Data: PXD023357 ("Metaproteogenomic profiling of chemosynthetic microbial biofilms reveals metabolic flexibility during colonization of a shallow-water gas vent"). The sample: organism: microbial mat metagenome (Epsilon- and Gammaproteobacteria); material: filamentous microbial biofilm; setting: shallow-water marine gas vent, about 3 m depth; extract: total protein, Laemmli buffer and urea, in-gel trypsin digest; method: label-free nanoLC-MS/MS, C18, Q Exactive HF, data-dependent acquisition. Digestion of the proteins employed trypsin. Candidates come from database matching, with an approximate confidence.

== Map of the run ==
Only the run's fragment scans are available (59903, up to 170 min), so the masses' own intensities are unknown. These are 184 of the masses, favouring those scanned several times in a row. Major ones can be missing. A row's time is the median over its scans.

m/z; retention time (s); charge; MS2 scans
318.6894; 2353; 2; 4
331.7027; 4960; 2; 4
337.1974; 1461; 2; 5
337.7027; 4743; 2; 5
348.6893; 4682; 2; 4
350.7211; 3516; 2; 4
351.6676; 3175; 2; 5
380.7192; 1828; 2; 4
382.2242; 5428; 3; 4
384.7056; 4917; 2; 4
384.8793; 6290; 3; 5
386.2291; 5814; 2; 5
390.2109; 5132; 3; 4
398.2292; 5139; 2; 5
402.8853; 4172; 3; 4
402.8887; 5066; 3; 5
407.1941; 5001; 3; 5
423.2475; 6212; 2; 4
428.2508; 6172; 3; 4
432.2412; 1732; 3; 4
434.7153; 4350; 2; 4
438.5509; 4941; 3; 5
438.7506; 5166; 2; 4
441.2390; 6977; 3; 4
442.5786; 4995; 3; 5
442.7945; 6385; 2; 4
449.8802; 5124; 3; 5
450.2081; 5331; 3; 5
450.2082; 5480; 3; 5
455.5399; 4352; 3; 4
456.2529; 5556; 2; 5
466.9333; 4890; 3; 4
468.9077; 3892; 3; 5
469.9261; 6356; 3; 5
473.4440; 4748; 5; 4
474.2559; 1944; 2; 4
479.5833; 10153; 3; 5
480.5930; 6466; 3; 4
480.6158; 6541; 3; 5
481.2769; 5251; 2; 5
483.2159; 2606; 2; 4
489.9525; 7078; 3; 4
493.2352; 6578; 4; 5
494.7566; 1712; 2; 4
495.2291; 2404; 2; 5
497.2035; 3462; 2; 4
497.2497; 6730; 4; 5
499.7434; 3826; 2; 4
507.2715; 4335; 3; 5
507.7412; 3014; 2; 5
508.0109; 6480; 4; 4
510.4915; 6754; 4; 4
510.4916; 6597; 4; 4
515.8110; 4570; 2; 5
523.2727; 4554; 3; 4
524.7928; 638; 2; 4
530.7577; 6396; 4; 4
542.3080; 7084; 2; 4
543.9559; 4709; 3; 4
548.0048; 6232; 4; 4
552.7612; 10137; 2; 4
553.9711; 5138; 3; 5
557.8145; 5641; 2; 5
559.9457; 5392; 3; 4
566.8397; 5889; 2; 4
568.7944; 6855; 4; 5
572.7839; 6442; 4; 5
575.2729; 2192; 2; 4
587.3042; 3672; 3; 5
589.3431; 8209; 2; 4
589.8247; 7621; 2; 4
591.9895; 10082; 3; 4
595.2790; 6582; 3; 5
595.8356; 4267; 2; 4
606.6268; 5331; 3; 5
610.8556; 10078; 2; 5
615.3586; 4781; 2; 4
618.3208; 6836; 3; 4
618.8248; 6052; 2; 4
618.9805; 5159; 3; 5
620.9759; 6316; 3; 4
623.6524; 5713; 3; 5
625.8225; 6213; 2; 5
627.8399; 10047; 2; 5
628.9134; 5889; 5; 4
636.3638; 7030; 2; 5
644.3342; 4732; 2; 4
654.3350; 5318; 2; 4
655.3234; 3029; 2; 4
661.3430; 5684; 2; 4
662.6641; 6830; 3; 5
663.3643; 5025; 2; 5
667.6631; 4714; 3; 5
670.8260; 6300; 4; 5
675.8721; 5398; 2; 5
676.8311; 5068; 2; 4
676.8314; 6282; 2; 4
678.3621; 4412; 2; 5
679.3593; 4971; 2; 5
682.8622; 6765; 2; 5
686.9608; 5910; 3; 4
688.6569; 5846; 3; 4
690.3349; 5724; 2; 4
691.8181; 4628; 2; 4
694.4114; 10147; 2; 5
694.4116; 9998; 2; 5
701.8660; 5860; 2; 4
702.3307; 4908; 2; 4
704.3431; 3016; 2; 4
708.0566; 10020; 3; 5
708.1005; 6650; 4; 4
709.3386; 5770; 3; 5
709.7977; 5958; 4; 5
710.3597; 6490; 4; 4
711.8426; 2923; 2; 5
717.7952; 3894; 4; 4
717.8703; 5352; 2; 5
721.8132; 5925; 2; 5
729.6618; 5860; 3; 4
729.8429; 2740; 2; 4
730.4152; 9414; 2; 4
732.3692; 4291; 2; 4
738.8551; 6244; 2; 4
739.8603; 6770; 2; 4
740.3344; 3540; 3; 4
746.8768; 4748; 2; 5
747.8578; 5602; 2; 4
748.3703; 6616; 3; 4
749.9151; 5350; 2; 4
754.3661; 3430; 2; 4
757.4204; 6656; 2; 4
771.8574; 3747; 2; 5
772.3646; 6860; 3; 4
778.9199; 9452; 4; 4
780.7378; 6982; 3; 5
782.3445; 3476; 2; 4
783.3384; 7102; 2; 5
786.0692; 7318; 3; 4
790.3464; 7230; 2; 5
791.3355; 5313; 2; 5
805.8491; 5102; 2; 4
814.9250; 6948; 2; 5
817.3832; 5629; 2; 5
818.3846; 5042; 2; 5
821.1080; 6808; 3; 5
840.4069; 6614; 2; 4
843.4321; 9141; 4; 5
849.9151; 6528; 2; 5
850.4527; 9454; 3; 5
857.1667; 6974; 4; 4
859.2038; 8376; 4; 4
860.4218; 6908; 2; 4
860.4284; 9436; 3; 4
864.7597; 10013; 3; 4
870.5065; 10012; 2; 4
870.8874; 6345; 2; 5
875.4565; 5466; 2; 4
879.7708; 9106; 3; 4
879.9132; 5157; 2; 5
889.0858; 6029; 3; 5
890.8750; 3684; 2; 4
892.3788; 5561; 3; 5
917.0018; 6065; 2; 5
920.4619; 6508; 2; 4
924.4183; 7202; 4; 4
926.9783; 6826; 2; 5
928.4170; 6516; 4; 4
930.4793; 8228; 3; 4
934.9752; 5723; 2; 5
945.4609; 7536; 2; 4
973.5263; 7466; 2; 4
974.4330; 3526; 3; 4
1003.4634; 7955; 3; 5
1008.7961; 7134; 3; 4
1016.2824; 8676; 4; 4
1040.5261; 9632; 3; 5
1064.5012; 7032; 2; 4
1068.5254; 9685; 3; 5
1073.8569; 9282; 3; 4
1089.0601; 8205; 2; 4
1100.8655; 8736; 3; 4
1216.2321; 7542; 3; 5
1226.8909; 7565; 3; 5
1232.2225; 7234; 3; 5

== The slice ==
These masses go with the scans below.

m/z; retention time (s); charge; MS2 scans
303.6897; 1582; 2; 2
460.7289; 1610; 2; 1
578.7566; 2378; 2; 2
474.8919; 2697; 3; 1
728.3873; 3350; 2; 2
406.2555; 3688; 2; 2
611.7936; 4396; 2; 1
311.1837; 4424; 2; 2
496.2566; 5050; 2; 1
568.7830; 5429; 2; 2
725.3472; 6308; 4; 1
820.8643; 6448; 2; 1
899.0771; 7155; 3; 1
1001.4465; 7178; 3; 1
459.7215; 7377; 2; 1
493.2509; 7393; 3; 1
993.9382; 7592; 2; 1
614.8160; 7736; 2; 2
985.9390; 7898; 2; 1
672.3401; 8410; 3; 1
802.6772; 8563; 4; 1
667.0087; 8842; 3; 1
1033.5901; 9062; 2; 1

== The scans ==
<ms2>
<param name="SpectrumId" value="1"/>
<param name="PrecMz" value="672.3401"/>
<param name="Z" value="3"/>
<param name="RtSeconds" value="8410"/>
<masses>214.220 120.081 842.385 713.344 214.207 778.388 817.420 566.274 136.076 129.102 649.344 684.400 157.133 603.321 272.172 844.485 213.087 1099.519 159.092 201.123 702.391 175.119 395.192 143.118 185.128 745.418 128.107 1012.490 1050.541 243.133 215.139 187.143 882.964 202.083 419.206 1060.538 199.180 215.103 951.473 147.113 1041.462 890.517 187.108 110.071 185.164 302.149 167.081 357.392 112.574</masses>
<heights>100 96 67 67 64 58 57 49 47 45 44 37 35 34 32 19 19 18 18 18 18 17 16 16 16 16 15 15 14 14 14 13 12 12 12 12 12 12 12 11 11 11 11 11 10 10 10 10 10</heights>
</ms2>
Peptide: NKGGFVVDVSGLEFFM[Oxidation]PR
Match probability: 99%
Close rivals: none in contention
Assignments: immonium F (120.081) | y(1) (175.119) | y(2) (272.172) | y(3) (419.206) | y(4) (566.274) | b(6) (603.321) | y(5)-CH4SO (649.344) | b(7) (702.391) | y(5) (713.344) | y(6)-CH4SO (778.388) | b(8) (817.420) | y(6) (842.385) | y(8) (1012.490) | b(11) (1060.538) | y(9) (1099.519)

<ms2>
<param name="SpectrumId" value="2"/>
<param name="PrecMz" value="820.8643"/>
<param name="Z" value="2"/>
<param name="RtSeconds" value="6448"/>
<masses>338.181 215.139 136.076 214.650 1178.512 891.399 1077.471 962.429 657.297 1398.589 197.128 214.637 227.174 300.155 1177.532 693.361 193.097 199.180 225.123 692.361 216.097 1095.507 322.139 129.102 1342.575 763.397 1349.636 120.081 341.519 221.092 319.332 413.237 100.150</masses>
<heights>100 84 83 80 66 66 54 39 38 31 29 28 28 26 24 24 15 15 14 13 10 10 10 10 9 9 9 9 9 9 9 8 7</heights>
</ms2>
Peptide: EIGYTDAAYGFDYR
Match probability: 99%
Close rivals: none in contention
Assignments: immonium F (120.081) | immonium Y (136.076) | GY-CO internal (193.097) | a(2) (215.139) | GY internal (221.092) | b(2)-H2O (225.123) | b(3) (300.155) | GYT internal (322.139) | y(2) (338.181) | y(5) (657.297) | y(7) (891.399) | y(8) (962.429) | y(9) (1077.471) | y(10) (1178.512) | y(12) (1398.589)

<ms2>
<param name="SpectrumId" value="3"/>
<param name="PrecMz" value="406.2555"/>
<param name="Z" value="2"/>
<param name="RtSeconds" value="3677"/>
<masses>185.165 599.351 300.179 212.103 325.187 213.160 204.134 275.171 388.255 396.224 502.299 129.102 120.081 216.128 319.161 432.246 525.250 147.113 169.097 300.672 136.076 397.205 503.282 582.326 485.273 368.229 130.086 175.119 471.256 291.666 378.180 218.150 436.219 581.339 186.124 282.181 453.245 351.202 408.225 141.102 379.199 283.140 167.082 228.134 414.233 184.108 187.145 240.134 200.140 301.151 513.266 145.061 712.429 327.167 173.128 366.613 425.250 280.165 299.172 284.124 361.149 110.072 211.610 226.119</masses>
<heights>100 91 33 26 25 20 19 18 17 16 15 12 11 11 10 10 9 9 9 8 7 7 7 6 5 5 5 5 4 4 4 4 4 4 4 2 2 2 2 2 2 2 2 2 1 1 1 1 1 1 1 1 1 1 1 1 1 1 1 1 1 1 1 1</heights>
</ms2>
Peptide: VLPNLAGK
Match probability: 98%
Close rivals: none in contention
Assignments: y(1)-H2O (129.102) | y(1)-NH3 (130.086) | y(1) (147.113) | PN-CO internal (184.108) | a(2) (185.165) | y(2)-H2O (186.124) | NL-CO internal (200.140) | y(2) (204.134) | PN internal (212.103) | b(2) (213.160) | NL internal (228.134) | y(3) (275.171) | y(6)-NH3 2+ (291.666) | NLA internal (299.172) | y(6) 2+ (300.179) | LPN internal (325.187) | y(4) (388.255) | PNLA internal (396.224) | PNLAG internal (453.245) | y(5)-NH3 (485.273) | y(5) (502.299) | y(6)-NH3 (582.326) | y(6) (599.351) | y(7) (712.429)

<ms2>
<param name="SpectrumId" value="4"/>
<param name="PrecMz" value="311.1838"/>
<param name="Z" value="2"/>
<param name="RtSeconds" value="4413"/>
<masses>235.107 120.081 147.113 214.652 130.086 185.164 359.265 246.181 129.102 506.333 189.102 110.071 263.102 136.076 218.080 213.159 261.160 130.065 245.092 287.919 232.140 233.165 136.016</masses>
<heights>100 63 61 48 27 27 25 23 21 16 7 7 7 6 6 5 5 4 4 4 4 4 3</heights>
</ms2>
Peptide: none found

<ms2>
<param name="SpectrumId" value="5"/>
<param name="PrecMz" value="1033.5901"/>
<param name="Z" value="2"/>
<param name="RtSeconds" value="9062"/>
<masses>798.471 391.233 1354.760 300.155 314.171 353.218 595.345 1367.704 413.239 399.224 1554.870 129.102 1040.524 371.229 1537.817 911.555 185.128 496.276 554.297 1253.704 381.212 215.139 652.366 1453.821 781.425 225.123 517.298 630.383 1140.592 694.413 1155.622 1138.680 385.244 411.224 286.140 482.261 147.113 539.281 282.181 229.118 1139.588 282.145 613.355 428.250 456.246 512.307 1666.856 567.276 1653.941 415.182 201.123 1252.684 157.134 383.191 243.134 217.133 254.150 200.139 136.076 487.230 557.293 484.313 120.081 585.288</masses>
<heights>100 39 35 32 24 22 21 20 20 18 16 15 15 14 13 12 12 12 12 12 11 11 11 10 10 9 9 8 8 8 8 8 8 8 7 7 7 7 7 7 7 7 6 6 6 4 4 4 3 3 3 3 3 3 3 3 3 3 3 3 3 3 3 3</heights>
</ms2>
Peptide: IAEVVTVTDNLIPALEQLK
Match probability: 99%
Close rivals: none in contention
Assignments: y(1)-H2O (129.102) | y(1) (147.113) | a(2) (157.134) | b(2) (185.128) | VT internal (201.123) | EV internal (229.118) | IPA internal (282.181) | b(3) (314.171) | y(3)-NH3 (371.229) | a(4) (385.244) | PALE internal (411.224) | b(4) (413.239) | DNLI internal (456.246) | a(5) (484.313) | b(5) (512.307) | y(4) (517.298) | PALEQ internal (539.281) | b(6)-H2O (595.345) | b(6) (613.355) | y(5) (630.383) | PALEQL internal (652.366) | b(7)-H2O (694.413) | y(7) (798.471) | y(8) (911.555) | y(10) (1138.680) | b(11) (1155.622) | y(11) (1253.704) | y(12) (1354.760) | y(13) (1453.821) | y(14) (1554.870) | y(15) (1653.941)
Likely co-fragmented peptide: ELGVEGIDLVC[Carbamidomethyl]VNLYPFK (2+, m/z 1033.04): b(2) (243.134) | b(3) (300.155) | y(3) (391.233) | b(4) (399.224) | y(4) (554.297) | b(6) (585.288) | y(6) (781.425) | y(8) (1040.524) | y(9) (1139.588) | y(11) (1367.704) | y(14) (1666.856)

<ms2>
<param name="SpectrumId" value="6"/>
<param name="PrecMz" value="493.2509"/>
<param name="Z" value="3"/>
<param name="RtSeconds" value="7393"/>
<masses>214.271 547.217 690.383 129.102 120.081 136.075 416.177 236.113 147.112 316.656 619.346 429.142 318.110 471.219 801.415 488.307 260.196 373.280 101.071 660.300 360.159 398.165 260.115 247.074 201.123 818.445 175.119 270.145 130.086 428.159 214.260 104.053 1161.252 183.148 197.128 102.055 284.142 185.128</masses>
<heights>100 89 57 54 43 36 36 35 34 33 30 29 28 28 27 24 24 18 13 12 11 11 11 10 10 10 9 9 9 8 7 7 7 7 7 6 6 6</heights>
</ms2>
Peptide: GDKDMIQAMDILK
Match probability: 99%
Close rivals: none in contention
Assignments: immonium Q (101.071) | immonium M (104.053) | y(1)-H2O (129.102) | y(1)-NH3 (130.086) | y(1) (147.112) | DM internal (247.074) | y(2) (260.196) | AMD internal (318.110) | DMI internal (360.159) | y(3) (373.280) | b(4)-H2O (398.165) | b(4) (416.177) | y(4) (488.307) | b(5) (547.217) | y(5) (619.346) | b(6) (660.300) | y(6) (690.383) | y(7)-NH3 (801.415) | y(7) (818.445)

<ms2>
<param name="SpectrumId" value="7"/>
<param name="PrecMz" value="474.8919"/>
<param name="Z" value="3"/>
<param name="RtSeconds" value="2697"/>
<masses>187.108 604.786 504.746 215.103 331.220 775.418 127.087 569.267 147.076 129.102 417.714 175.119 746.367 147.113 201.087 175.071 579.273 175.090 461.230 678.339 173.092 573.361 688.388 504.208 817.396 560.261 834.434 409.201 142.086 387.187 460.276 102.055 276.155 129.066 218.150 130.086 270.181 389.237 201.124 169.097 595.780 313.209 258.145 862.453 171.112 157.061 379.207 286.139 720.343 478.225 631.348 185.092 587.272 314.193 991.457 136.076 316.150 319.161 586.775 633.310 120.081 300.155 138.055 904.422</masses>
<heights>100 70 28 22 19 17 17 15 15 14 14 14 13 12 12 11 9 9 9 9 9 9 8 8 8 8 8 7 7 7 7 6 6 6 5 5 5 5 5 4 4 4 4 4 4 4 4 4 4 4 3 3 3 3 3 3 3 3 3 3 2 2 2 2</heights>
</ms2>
Peptide: DVAESSPSFGDRR
Match probability: 99%
Close rivals: none in contention
Assignments: immonium E (102.055) | immonium F (120.081) | VA internal (171.112) | AE-CO internal (173.092) | y(1) (175.119) | SP internal (185.092) | a(2) (187.108) | AE internal (201.087) | b(2) (215.103) | a(3) (258.145) | b(3) (286.139) | VAE internal (300.155) | y(2)-H2O (313.209) | y(2)-NH3 (314.193) | y(2) (331.220) | VAES internal (387.187) | y(7)-NH3 2+ (409.201) | y(7) 2+ (417.714) | y(8) 2+ (461.230) | PSFGD internal (504.208) | y(9) 2+ (504.746) | y(10)-H2O 2+ (560.261) | y(10) 2+ (569.267) | y(11)-H2O 2+ (595.780) | y(11) 2+ (604.786) | y(5)-NH3 (633.310) | y(6)-NH3 (720.343) | y(7)-NH3 (817.396) | y(8)-NH3 (904.422) | y(9)-NH3 (991.457)
Likely co-fragmented peptide: SSSDLAIEK (2+, m/z 475.25): y(1) (147.113) | b(2) (175.071) | y(2) (276.155) | y(3) (389.237) | y(4) (460.276) | y(5) (573.361) | y(6) (688.388) | y(7) (775.418) | y(8) (862.453)

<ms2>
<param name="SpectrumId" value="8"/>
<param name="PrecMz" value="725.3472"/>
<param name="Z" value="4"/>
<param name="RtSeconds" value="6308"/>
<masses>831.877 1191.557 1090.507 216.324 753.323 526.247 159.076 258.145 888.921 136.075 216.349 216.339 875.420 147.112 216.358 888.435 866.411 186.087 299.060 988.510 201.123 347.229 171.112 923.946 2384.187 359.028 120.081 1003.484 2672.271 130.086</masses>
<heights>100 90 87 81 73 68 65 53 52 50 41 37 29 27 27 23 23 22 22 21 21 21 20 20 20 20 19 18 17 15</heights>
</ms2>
Peptide: SHSGAAQGGINAALGANDSTELHEFDTVK picked at isotope +1
Match probability: 90%
Close rivals: none in contention
Assignments: immonium F (120.081) | y(1)-NH3 (130.086) | y(1) (147.112) | y(3) (347.229) | b(12) 2+ (526.247) | b(9) (753.323) | y(15) 2+ (831.877) | b(10) (866.411) | y(7) (875.420) | y(16) 2+ (888.435) | y(17) 2+ (923.946) | y(8) (988.510)

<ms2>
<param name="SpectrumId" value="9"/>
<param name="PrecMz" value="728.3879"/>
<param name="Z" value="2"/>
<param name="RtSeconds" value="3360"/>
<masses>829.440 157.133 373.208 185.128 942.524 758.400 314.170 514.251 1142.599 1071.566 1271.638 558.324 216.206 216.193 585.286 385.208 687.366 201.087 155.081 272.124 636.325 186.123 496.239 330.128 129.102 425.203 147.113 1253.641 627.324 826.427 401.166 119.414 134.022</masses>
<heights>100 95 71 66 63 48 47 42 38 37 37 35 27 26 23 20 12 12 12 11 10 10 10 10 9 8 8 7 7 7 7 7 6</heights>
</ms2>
Peptide: AIEAELAAEGKPEK
Match probability: 99%
Close rivals: none in contention
Assignments: y(1)-H2O (129.102) | y(1) (147.113) | a(2) (157.133) | b(2) (185.128) | GK internal (186.123) | EA internal (201.087) | AAE internal (272.124) | b(3) (314.170) | EAE internal (330.128) | y(3) (373.208) | b(4) (385.208) | b(5)-H2O (496.239) | b(5) (514.251) | y(5) (558.324) | y(12) 2+ (636.325) | y(6) (687.366) | y(7) (758.400) | y(8) (829.440) | y(9) (942.524) | y(10) (1071.566) | y(11) (1142.599) | y(12)-H2O (1253.641) | y(12) (1271.638)

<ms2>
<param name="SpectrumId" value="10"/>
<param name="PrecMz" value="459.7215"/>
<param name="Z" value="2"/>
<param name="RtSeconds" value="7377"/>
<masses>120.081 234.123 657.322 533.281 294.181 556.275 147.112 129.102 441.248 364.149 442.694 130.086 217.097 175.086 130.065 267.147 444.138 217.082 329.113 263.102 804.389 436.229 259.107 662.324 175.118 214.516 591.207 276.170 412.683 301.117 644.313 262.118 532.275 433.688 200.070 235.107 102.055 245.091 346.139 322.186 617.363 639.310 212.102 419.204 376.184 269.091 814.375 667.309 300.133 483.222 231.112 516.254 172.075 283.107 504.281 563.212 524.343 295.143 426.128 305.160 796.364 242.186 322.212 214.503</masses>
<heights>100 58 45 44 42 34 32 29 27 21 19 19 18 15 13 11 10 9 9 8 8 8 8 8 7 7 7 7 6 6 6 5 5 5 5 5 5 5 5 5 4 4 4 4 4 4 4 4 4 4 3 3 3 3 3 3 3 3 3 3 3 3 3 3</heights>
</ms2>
Peptide: NFTDFFK
Match probability: 95%
Close rivals: none in contention
Assignments: immonium F (120.081) | y(1)-H2O (129.102) | y(1)-NH3 (130.086) | y(1) (147.112) | TD internal (217.082) | a(2) (234.123) | DF-CO internal (235.107) | b(2)-NH3 (245.091) | b(2) (262.118) | DF internal (263.102) | FF-CO internal (267.147) | y(2)-H2O (276.170) | y(2) (294.181) | FF internal (295.143) | b(3)-NH3 (346.139) | FTD internal (364.149) | y(3) (441.248) | y(4) (556.275) | y(5)-H2O (639.310) | y(5) (657.322) | y(6) (804.389)

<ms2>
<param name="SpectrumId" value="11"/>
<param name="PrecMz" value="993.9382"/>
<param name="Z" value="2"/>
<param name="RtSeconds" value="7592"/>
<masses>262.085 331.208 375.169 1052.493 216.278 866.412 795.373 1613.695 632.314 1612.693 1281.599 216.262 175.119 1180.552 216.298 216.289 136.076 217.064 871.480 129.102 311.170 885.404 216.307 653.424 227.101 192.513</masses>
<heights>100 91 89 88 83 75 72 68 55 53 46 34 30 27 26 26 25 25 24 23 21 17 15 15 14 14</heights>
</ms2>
Peptide: M[Oxidation]NIDTDTQWAYWDGVR
Match probability: 99%
Close rivals: none in contention
Assignments: immonium Y (136.076) | y(1) (175.119) | b(2) (262.085) | b(3)-CH4SO (311.170) | y(3) (331.208) | b(3) (375.169) | y(5) (632.314) | y(6) (795.373) | y(7) (866.412) | y(8) (1052.493) | y(9) (1180.552) | y(10) (1281.599) | y(13) (1612.693) | y(13) isotope (1613.695)

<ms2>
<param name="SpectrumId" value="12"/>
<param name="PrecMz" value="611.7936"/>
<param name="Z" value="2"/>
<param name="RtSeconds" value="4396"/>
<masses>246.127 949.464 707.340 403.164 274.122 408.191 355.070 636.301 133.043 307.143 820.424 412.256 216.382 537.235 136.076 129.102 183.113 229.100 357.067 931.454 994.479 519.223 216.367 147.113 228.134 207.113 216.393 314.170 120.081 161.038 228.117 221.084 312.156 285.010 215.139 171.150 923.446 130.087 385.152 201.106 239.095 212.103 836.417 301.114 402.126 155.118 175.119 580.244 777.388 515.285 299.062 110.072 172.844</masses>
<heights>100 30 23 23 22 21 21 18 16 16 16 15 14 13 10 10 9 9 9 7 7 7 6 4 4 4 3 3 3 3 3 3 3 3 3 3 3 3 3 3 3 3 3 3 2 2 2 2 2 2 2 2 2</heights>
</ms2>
Peptide: C[Carbamidomethyl]IEIAVETC[Carbamidomethyl]K
Match probability: 99%
Close rivals: none in contention
Assignments: y(1)-H2O (129.102) | y(1)-NH3 (130.087) | a(1) (133.043) | y(1) (147.113) | a(2) (246.127) | b(2) (274.122) | y(2) (307.143) | EIA internal (314.170) | b(3)-H2O (385.152) | b(3) (403.164) | y(3) (408.191) | y(4)-H2O (519.223) | y(4) (537.235) | y(5) (636.301) | y(6) (707.340) | y(7) (820.424) | y(8)-H2O (931.454) | y(8) (949.464)

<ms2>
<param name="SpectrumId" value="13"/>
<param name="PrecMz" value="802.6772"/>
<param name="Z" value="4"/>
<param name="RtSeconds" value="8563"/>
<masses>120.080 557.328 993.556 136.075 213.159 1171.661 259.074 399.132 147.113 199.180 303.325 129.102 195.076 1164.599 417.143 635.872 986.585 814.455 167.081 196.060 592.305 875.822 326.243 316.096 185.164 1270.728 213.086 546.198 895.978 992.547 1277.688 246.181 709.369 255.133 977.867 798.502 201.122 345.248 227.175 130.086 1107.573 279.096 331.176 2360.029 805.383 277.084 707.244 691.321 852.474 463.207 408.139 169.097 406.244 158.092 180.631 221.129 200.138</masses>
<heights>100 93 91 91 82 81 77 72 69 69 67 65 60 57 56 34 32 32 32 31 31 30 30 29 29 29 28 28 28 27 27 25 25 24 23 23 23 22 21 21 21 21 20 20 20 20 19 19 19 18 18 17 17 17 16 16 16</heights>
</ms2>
Peptide: EM[Oxidation]GTFANLRPAIVYDELVNASTLKPDVVK picked at isotope +1
Match probability: 90%
Close rivals: none in contention
Assignments: immonium F (120.080) | y(1)-H2O (129.102) | y(1)-NH3 (130.086) | immonium Y (136.075) | y(1) (147.113) | PA internal (169.097) | IV-CO internal (185.164) | b(2)-CH4SO (213.086) | IV internal (213.159) | y(2) (246.181) | b(2)-H2O (259.074) | b(2) (277.084) | YD internal (279.096) | b(3)-H2O (316.096) | y(3) (345.248) | YDE internal (408.139) | b(4)-H2O (417.143) | y(5) (557.328) | y(12) 2+ (635.872) | y(7) (798.502) | y(15) 2+ (814.455) | y(24) 3+ (875.822) | y(16) 2+ (895.978) | y(9) (986.585) | y(11) (1171.661) | y(12) (1270.728)

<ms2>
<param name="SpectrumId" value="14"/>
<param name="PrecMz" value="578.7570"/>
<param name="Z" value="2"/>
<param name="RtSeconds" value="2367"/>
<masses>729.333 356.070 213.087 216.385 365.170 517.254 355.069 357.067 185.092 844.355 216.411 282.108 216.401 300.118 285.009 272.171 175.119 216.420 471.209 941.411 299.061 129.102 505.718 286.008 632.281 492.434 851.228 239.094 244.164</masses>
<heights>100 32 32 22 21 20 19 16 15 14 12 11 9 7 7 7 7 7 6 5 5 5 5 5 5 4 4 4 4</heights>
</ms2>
Peptide: AGSPDPDMNPR
Match probability: 99%
Close rivals: none in contention
Assignments: y(1) (175.119) | SP internal (185.092) | PD internal (213.087) | y(2) (272.171) | SPD-H2O internal (282.108) | SPD internal (300.118) | y(6) 2+ (365.170) | y(8) 2+ (471.209) | y(9)-H2O 2+ (505.718) | y(4) (517.254) | y(5) (632.281) | y(6) (729.333) | y(7) (844.355) | y(8) (941.411)

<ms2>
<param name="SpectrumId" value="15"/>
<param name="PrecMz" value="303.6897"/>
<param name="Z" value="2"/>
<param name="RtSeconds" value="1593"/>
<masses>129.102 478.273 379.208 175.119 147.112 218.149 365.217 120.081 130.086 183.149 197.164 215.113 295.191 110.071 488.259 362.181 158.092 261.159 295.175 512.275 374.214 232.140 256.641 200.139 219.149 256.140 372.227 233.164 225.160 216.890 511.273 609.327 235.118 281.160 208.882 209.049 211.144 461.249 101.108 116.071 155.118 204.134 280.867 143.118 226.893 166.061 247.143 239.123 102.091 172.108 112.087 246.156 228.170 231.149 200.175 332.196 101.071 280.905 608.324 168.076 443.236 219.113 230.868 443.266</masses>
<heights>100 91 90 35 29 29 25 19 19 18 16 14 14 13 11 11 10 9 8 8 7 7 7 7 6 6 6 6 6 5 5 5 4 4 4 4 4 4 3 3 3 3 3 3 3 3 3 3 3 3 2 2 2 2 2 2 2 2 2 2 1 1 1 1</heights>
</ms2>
Peptide: unidentified

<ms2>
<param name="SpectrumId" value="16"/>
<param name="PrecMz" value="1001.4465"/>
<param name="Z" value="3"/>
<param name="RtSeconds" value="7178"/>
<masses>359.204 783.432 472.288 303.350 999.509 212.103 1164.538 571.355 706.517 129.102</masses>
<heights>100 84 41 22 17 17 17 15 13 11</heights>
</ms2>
Peptide: DLEKDTVDFTPNYDDSM[Oxidation]SEPDVLPSR picked at isotope +1
Match probability: 55%
Close rivals: none in contention
Assignments: PN internal (212.103) | y(3) (359.204) | y(4) (472.288) | y(5) (571.355) | y(7) (783.432) | y(9) (999.509) | b(10) (1164.538)

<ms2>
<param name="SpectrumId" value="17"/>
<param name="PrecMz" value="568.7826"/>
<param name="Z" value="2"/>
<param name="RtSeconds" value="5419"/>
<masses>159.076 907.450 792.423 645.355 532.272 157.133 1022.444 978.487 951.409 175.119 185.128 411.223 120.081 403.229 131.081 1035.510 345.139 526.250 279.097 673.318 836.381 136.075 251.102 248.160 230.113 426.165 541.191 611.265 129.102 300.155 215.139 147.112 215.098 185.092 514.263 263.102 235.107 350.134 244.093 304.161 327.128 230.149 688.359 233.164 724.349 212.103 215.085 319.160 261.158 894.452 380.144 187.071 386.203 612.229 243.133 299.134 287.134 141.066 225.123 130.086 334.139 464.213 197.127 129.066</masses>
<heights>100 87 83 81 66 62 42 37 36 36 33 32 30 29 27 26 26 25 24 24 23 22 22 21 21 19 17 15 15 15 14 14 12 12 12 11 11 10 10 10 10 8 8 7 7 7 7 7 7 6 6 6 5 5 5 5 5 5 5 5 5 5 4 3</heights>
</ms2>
Peptide: TGADFLEVER
Match probability: 99%
Close rivals: none in contention
Assignments: immonium F (120.081) | GA internal (129.066) | a(2) (131.081) | b(2)-H2O (141.066) | b(2) (159.076) | y(1) (175.119) | AD internal (187.071) | b(3)-H2O (212.103) | LE-CO internal (215.139) | LE-H2O internal (225.123) | b(3) (230.113) | FL-CO internal (233.164) | DF-CO internal (235.107) | LE internal (243.133) | GAD internal (244.093) | FL internal (261.158) | DF internal (263.102) | y(2)-NH3 (287.134) | y(2) (304.161) | b(4)-H2O (327.128) | ADF internal (334.139) | b(4) (345.139) | y(3)-NH3 (386.203) | y(3) (403.229) | y(4)-H2O (514.263) | y(4) (532.272) | y(5) (645.355) | y(6) (792.423) | y(7) (907.450) | y(8) (978.487) | y(9) (1035.510)
Likely co-fragmented peptide: IADYFDYTK (2+, m/z 568.27): y(1) (147.112) | b(2) (185.128) | y(2) (248.160) | b(3) (300.155) | y(3) (411.223) | y(4) (526.250) | y(5) (673.318) | y(6) (836.381) | y(7) (951.409) | y(8) (1022.444)

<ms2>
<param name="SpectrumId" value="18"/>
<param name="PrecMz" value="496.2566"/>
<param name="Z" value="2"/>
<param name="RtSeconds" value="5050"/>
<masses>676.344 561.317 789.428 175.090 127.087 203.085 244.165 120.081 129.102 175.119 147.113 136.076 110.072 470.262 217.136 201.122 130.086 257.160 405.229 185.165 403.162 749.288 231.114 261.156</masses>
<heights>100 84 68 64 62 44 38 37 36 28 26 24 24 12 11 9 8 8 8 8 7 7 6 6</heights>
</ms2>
Peptide: AMIDGVMVR
Match probability: 90%
Close rivals: none in contention
Assignments: a(2) (175.090) | y(1) (175.119) | b(2) (203.085) | VM internal (231.114) | y(2)-NH3 (257.160) | DGVM internal (403.162) | y(3) (405.229) | y(5) (561.317) | y(6) (676.344) | y(7) (789.428)

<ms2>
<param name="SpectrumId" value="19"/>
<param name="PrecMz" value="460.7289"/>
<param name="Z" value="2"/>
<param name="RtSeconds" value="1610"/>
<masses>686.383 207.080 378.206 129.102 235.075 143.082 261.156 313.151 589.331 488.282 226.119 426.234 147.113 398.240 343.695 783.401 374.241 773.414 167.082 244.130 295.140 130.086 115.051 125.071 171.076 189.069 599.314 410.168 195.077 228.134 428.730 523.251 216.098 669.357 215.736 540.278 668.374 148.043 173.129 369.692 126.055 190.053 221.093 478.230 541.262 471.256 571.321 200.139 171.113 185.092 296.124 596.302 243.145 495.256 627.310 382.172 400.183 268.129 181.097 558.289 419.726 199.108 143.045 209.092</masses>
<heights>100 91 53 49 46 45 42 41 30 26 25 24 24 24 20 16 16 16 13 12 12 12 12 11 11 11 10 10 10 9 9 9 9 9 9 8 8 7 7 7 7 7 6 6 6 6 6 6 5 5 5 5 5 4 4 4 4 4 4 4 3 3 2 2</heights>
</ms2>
Peptide: M[Oxidation]SPTNINK
Match probability: 99%
Close rivals: none in contention
Assignments: y(1)-H2O (129.102) | y(1)-NH3 (130.086) | y(1) (147.113) | SP-H2O internal (167.082) | b(2)-CH4SO (171.076) | PT-CO internal (171.113) | PT-H2O internal (181.097) | SP internal (185.092) | PT internal (199.108) | NI-CO internal (200.139) | a(2) (207.080) | TN internal (216.098) | NI internal (228.134) | b(2) (235.075) | y(2)-H2O (243.145) | y(2)-NH3 (244.130) | y(2) (261.156) | b(3)-CH4SO (268.129) | PTN-H2O internal (295.140) | PTN internal (313.151) | y(6) 2+ (343.695) | y(3) (374.241) | y(7)-H2O 2+ (378.206) | SPTN internal (400.183) | PTNI internal (426.234) | p-CH4SO 2+ (428.730) | y(4)-NH3 (471.256) | y(4) (488.282) | PTNIN internal (540.278) | y(5)-H2O (571.321) | y(5) (589.331) | b(6)-CH4SO (596.302) | y(6)-H2O (668.374) | y(6)-NH3 (669.357) | y(6) (686.383) | y(7) (773.414)

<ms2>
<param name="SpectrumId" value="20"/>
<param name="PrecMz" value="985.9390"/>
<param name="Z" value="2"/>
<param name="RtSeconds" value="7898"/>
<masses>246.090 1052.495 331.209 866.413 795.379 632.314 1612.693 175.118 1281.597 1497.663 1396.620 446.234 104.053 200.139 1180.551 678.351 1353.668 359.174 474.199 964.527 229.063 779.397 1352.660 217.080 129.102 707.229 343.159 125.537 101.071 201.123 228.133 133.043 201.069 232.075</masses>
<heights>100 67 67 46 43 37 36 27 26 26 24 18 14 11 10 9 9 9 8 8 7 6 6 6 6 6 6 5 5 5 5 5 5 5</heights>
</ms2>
Compared with scan 11, the neutral mass is about 16.00 Da lighter. Recurring here: that scan's y(3), y(5), y(6), y(7), y(8), y(9), y(10) and y(13). Shifted by that mass: scan 11's b(2) to 246.090, b(3) to 359.174.
Peptide: MNIDTDTQWAYWDGVR
Match probability: 99%
Close rivals: none in contention
Assignments: immonium Q (101.071) | immonium M (104.053) | y(1) (175.118) | NI-CO internal (200.139) | DT internal (217.080) | NI internal (228.133) | b(2)-NH3 (229.063) | b(2) (246.090) | y(3) (331.209) | NID internal (343.159) | b(3) (359.174) | y(4) (446.234) | b(4) (474.199) | y(5) (632.314) | y(6) (795.379) | y(7) (866.413) | y(8) (1052.495) | y(9) (1180.551) | y(10) (1281.597) | y(11) (1396.620) | y(12) (1497.663) | y(13) (1612.693)

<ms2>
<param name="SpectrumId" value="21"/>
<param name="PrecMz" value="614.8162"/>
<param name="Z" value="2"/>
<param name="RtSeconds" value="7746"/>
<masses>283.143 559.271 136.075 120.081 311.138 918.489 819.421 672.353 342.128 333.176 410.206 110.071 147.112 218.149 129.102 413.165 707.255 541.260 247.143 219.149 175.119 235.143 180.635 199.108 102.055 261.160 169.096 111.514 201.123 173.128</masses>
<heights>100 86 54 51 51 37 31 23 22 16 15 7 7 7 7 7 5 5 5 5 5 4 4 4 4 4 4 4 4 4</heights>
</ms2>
Peptide: FYVFLPEDAK
Match probability: 99%
Close rivals: none in contention
Assignments: immonium E (102.055) | immonium F (120.081) | y(1)-H2O (129.102) | immonium Y (136.075) | y(1) (147.112) | y(2)-NH3 (201.123) | y(2) (218.149) | VF-CO internal (219.149) | VF internal (247.143) | FL internal (261.160) | a(2) (283.143) | b(2) (311.138) | y(3) (333.176) | PED internal (342.128) | b(3) (410.206) | PEDA internal (413.165) | y(5)-H2O (541.260) | y(5) (559.271) | y(6) (672.353) | y(7) (819.421) | y(8) (918.489)

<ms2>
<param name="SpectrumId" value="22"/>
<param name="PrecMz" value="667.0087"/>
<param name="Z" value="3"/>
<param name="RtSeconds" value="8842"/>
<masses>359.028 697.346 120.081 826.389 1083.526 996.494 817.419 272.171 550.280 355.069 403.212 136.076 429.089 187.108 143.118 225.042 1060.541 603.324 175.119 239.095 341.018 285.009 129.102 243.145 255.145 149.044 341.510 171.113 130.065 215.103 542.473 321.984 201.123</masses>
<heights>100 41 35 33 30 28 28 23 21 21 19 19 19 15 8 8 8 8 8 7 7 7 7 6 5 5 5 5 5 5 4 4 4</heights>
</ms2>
Compared with scan 1, this peptide measures about 15.99 Da lighter. Shared peaks include scan 1's b(6), b(8), b(11), y(1) and y(2). Moved by the same mass: that scan's y(3) to 403.212, y(4) to 550.280, y(5) to 697.346, y(6) to 826.389, y(8) to 996.494.
Peptide: NKGGFVVDVSGLEFFMPR
Match probability: 99%
Close rivals: none in contention
Assignments: immonium F (120.081) | GL-CO internal (143.118) | GL internal (171.113) | y(1) (175.119) | VS internal (187.108) | VD internal (215.103) | b(2) (243.145) | y(2)-NH3 (255.145) | y(2) (272.171) | y(3) (403.212) | y(4) (550.280) | b(6) (603.324) | y(5) (697.346) | b(8) (817.419) | y(6) (826.389) | y(8) (996.494) | b(11) (1060.541) | y(9) (1083.526)

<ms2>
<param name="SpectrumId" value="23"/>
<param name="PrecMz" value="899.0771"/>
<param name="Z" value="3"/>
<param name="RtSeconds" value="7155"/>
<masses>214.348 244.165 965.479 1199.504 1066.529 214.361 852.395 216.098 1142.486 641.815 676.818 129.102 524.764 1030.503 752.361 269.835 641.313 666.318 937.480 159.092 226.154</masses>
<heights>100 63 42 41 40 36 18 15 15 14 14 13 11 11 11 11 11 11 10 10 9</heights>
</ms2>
Peptide: RPPEGEWLTNTSQGGSMDYMDVPK
Match probability: 90%
Close rivals: none in contention
Assignments: y(1)-H2O (129.102) | immonium W (159.092) | TN internal (216.098) | y(2)-H2O (226.154) | y(2) (244.165) | b(9)-H2O 2+ (524.764) | b(11) 2+ (641.313) | b(11) 2+ isotope (641.815) | b(6) (666.318) | y(6) (752.361) | b(7) (852.395) | a(8) (937.480) | b(8) (965.479) | b(9) (1066.529) | y(10) (1142.486) | y(11) (1199.504)

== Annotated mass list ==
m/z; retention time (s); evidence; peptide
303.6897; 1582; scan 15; unknown
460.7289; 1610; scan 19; M[Oxidation]SPTNINK
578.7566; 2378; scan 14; AGSPDPDMNPR
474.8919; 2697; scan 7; DVAESSPSFGDRR
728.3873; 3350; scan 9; AIEAELAAEGKPEK
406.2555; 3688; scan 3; VLPNLAGK
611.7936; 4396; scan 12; C[Carbamidomethyl]IEIAVETC[Carbamidomethyl]K
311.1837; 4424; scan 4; unknown
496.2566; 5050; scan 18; AMIDGVMVR
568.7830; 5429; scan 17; TGADFLEVER
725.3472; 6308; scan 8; SHSGAAQGGINAALGANDSTELHEFDTVK picked at isotope +1
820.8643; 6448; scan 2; EIGYTDAAYGFDYR
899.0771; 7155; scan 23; RPPEGEWLTNTSQGGSMDYMDVPK
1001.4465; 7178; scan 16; DLEKDTVDFTPNYDDSM[Oxidation]SEPDVLPSR picked at isotope +1 (uncertain)
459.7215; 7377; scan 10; NFTDFFK
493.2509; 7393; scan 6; GDKDMIQAMDILK
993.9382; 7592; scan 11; M[Oxidation]NIDTDTQWAYWDGVR
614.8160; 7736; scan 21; FYVFLPEDAK
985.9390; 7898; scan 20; MNIDTDTQWAYWDGVR
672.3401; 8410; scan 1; NKGGFVVDVSGLEFFM[Oxidation]PR
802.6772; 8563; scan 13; EM[Oxidation]GTFANLRPAIVYDELVNASTLKPDVVK picked at isotope +1
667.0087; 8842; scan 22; NKGGFVVDVSGLEFFMPR
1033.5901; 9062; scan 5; IAEVVTVTDNLIPALEQLK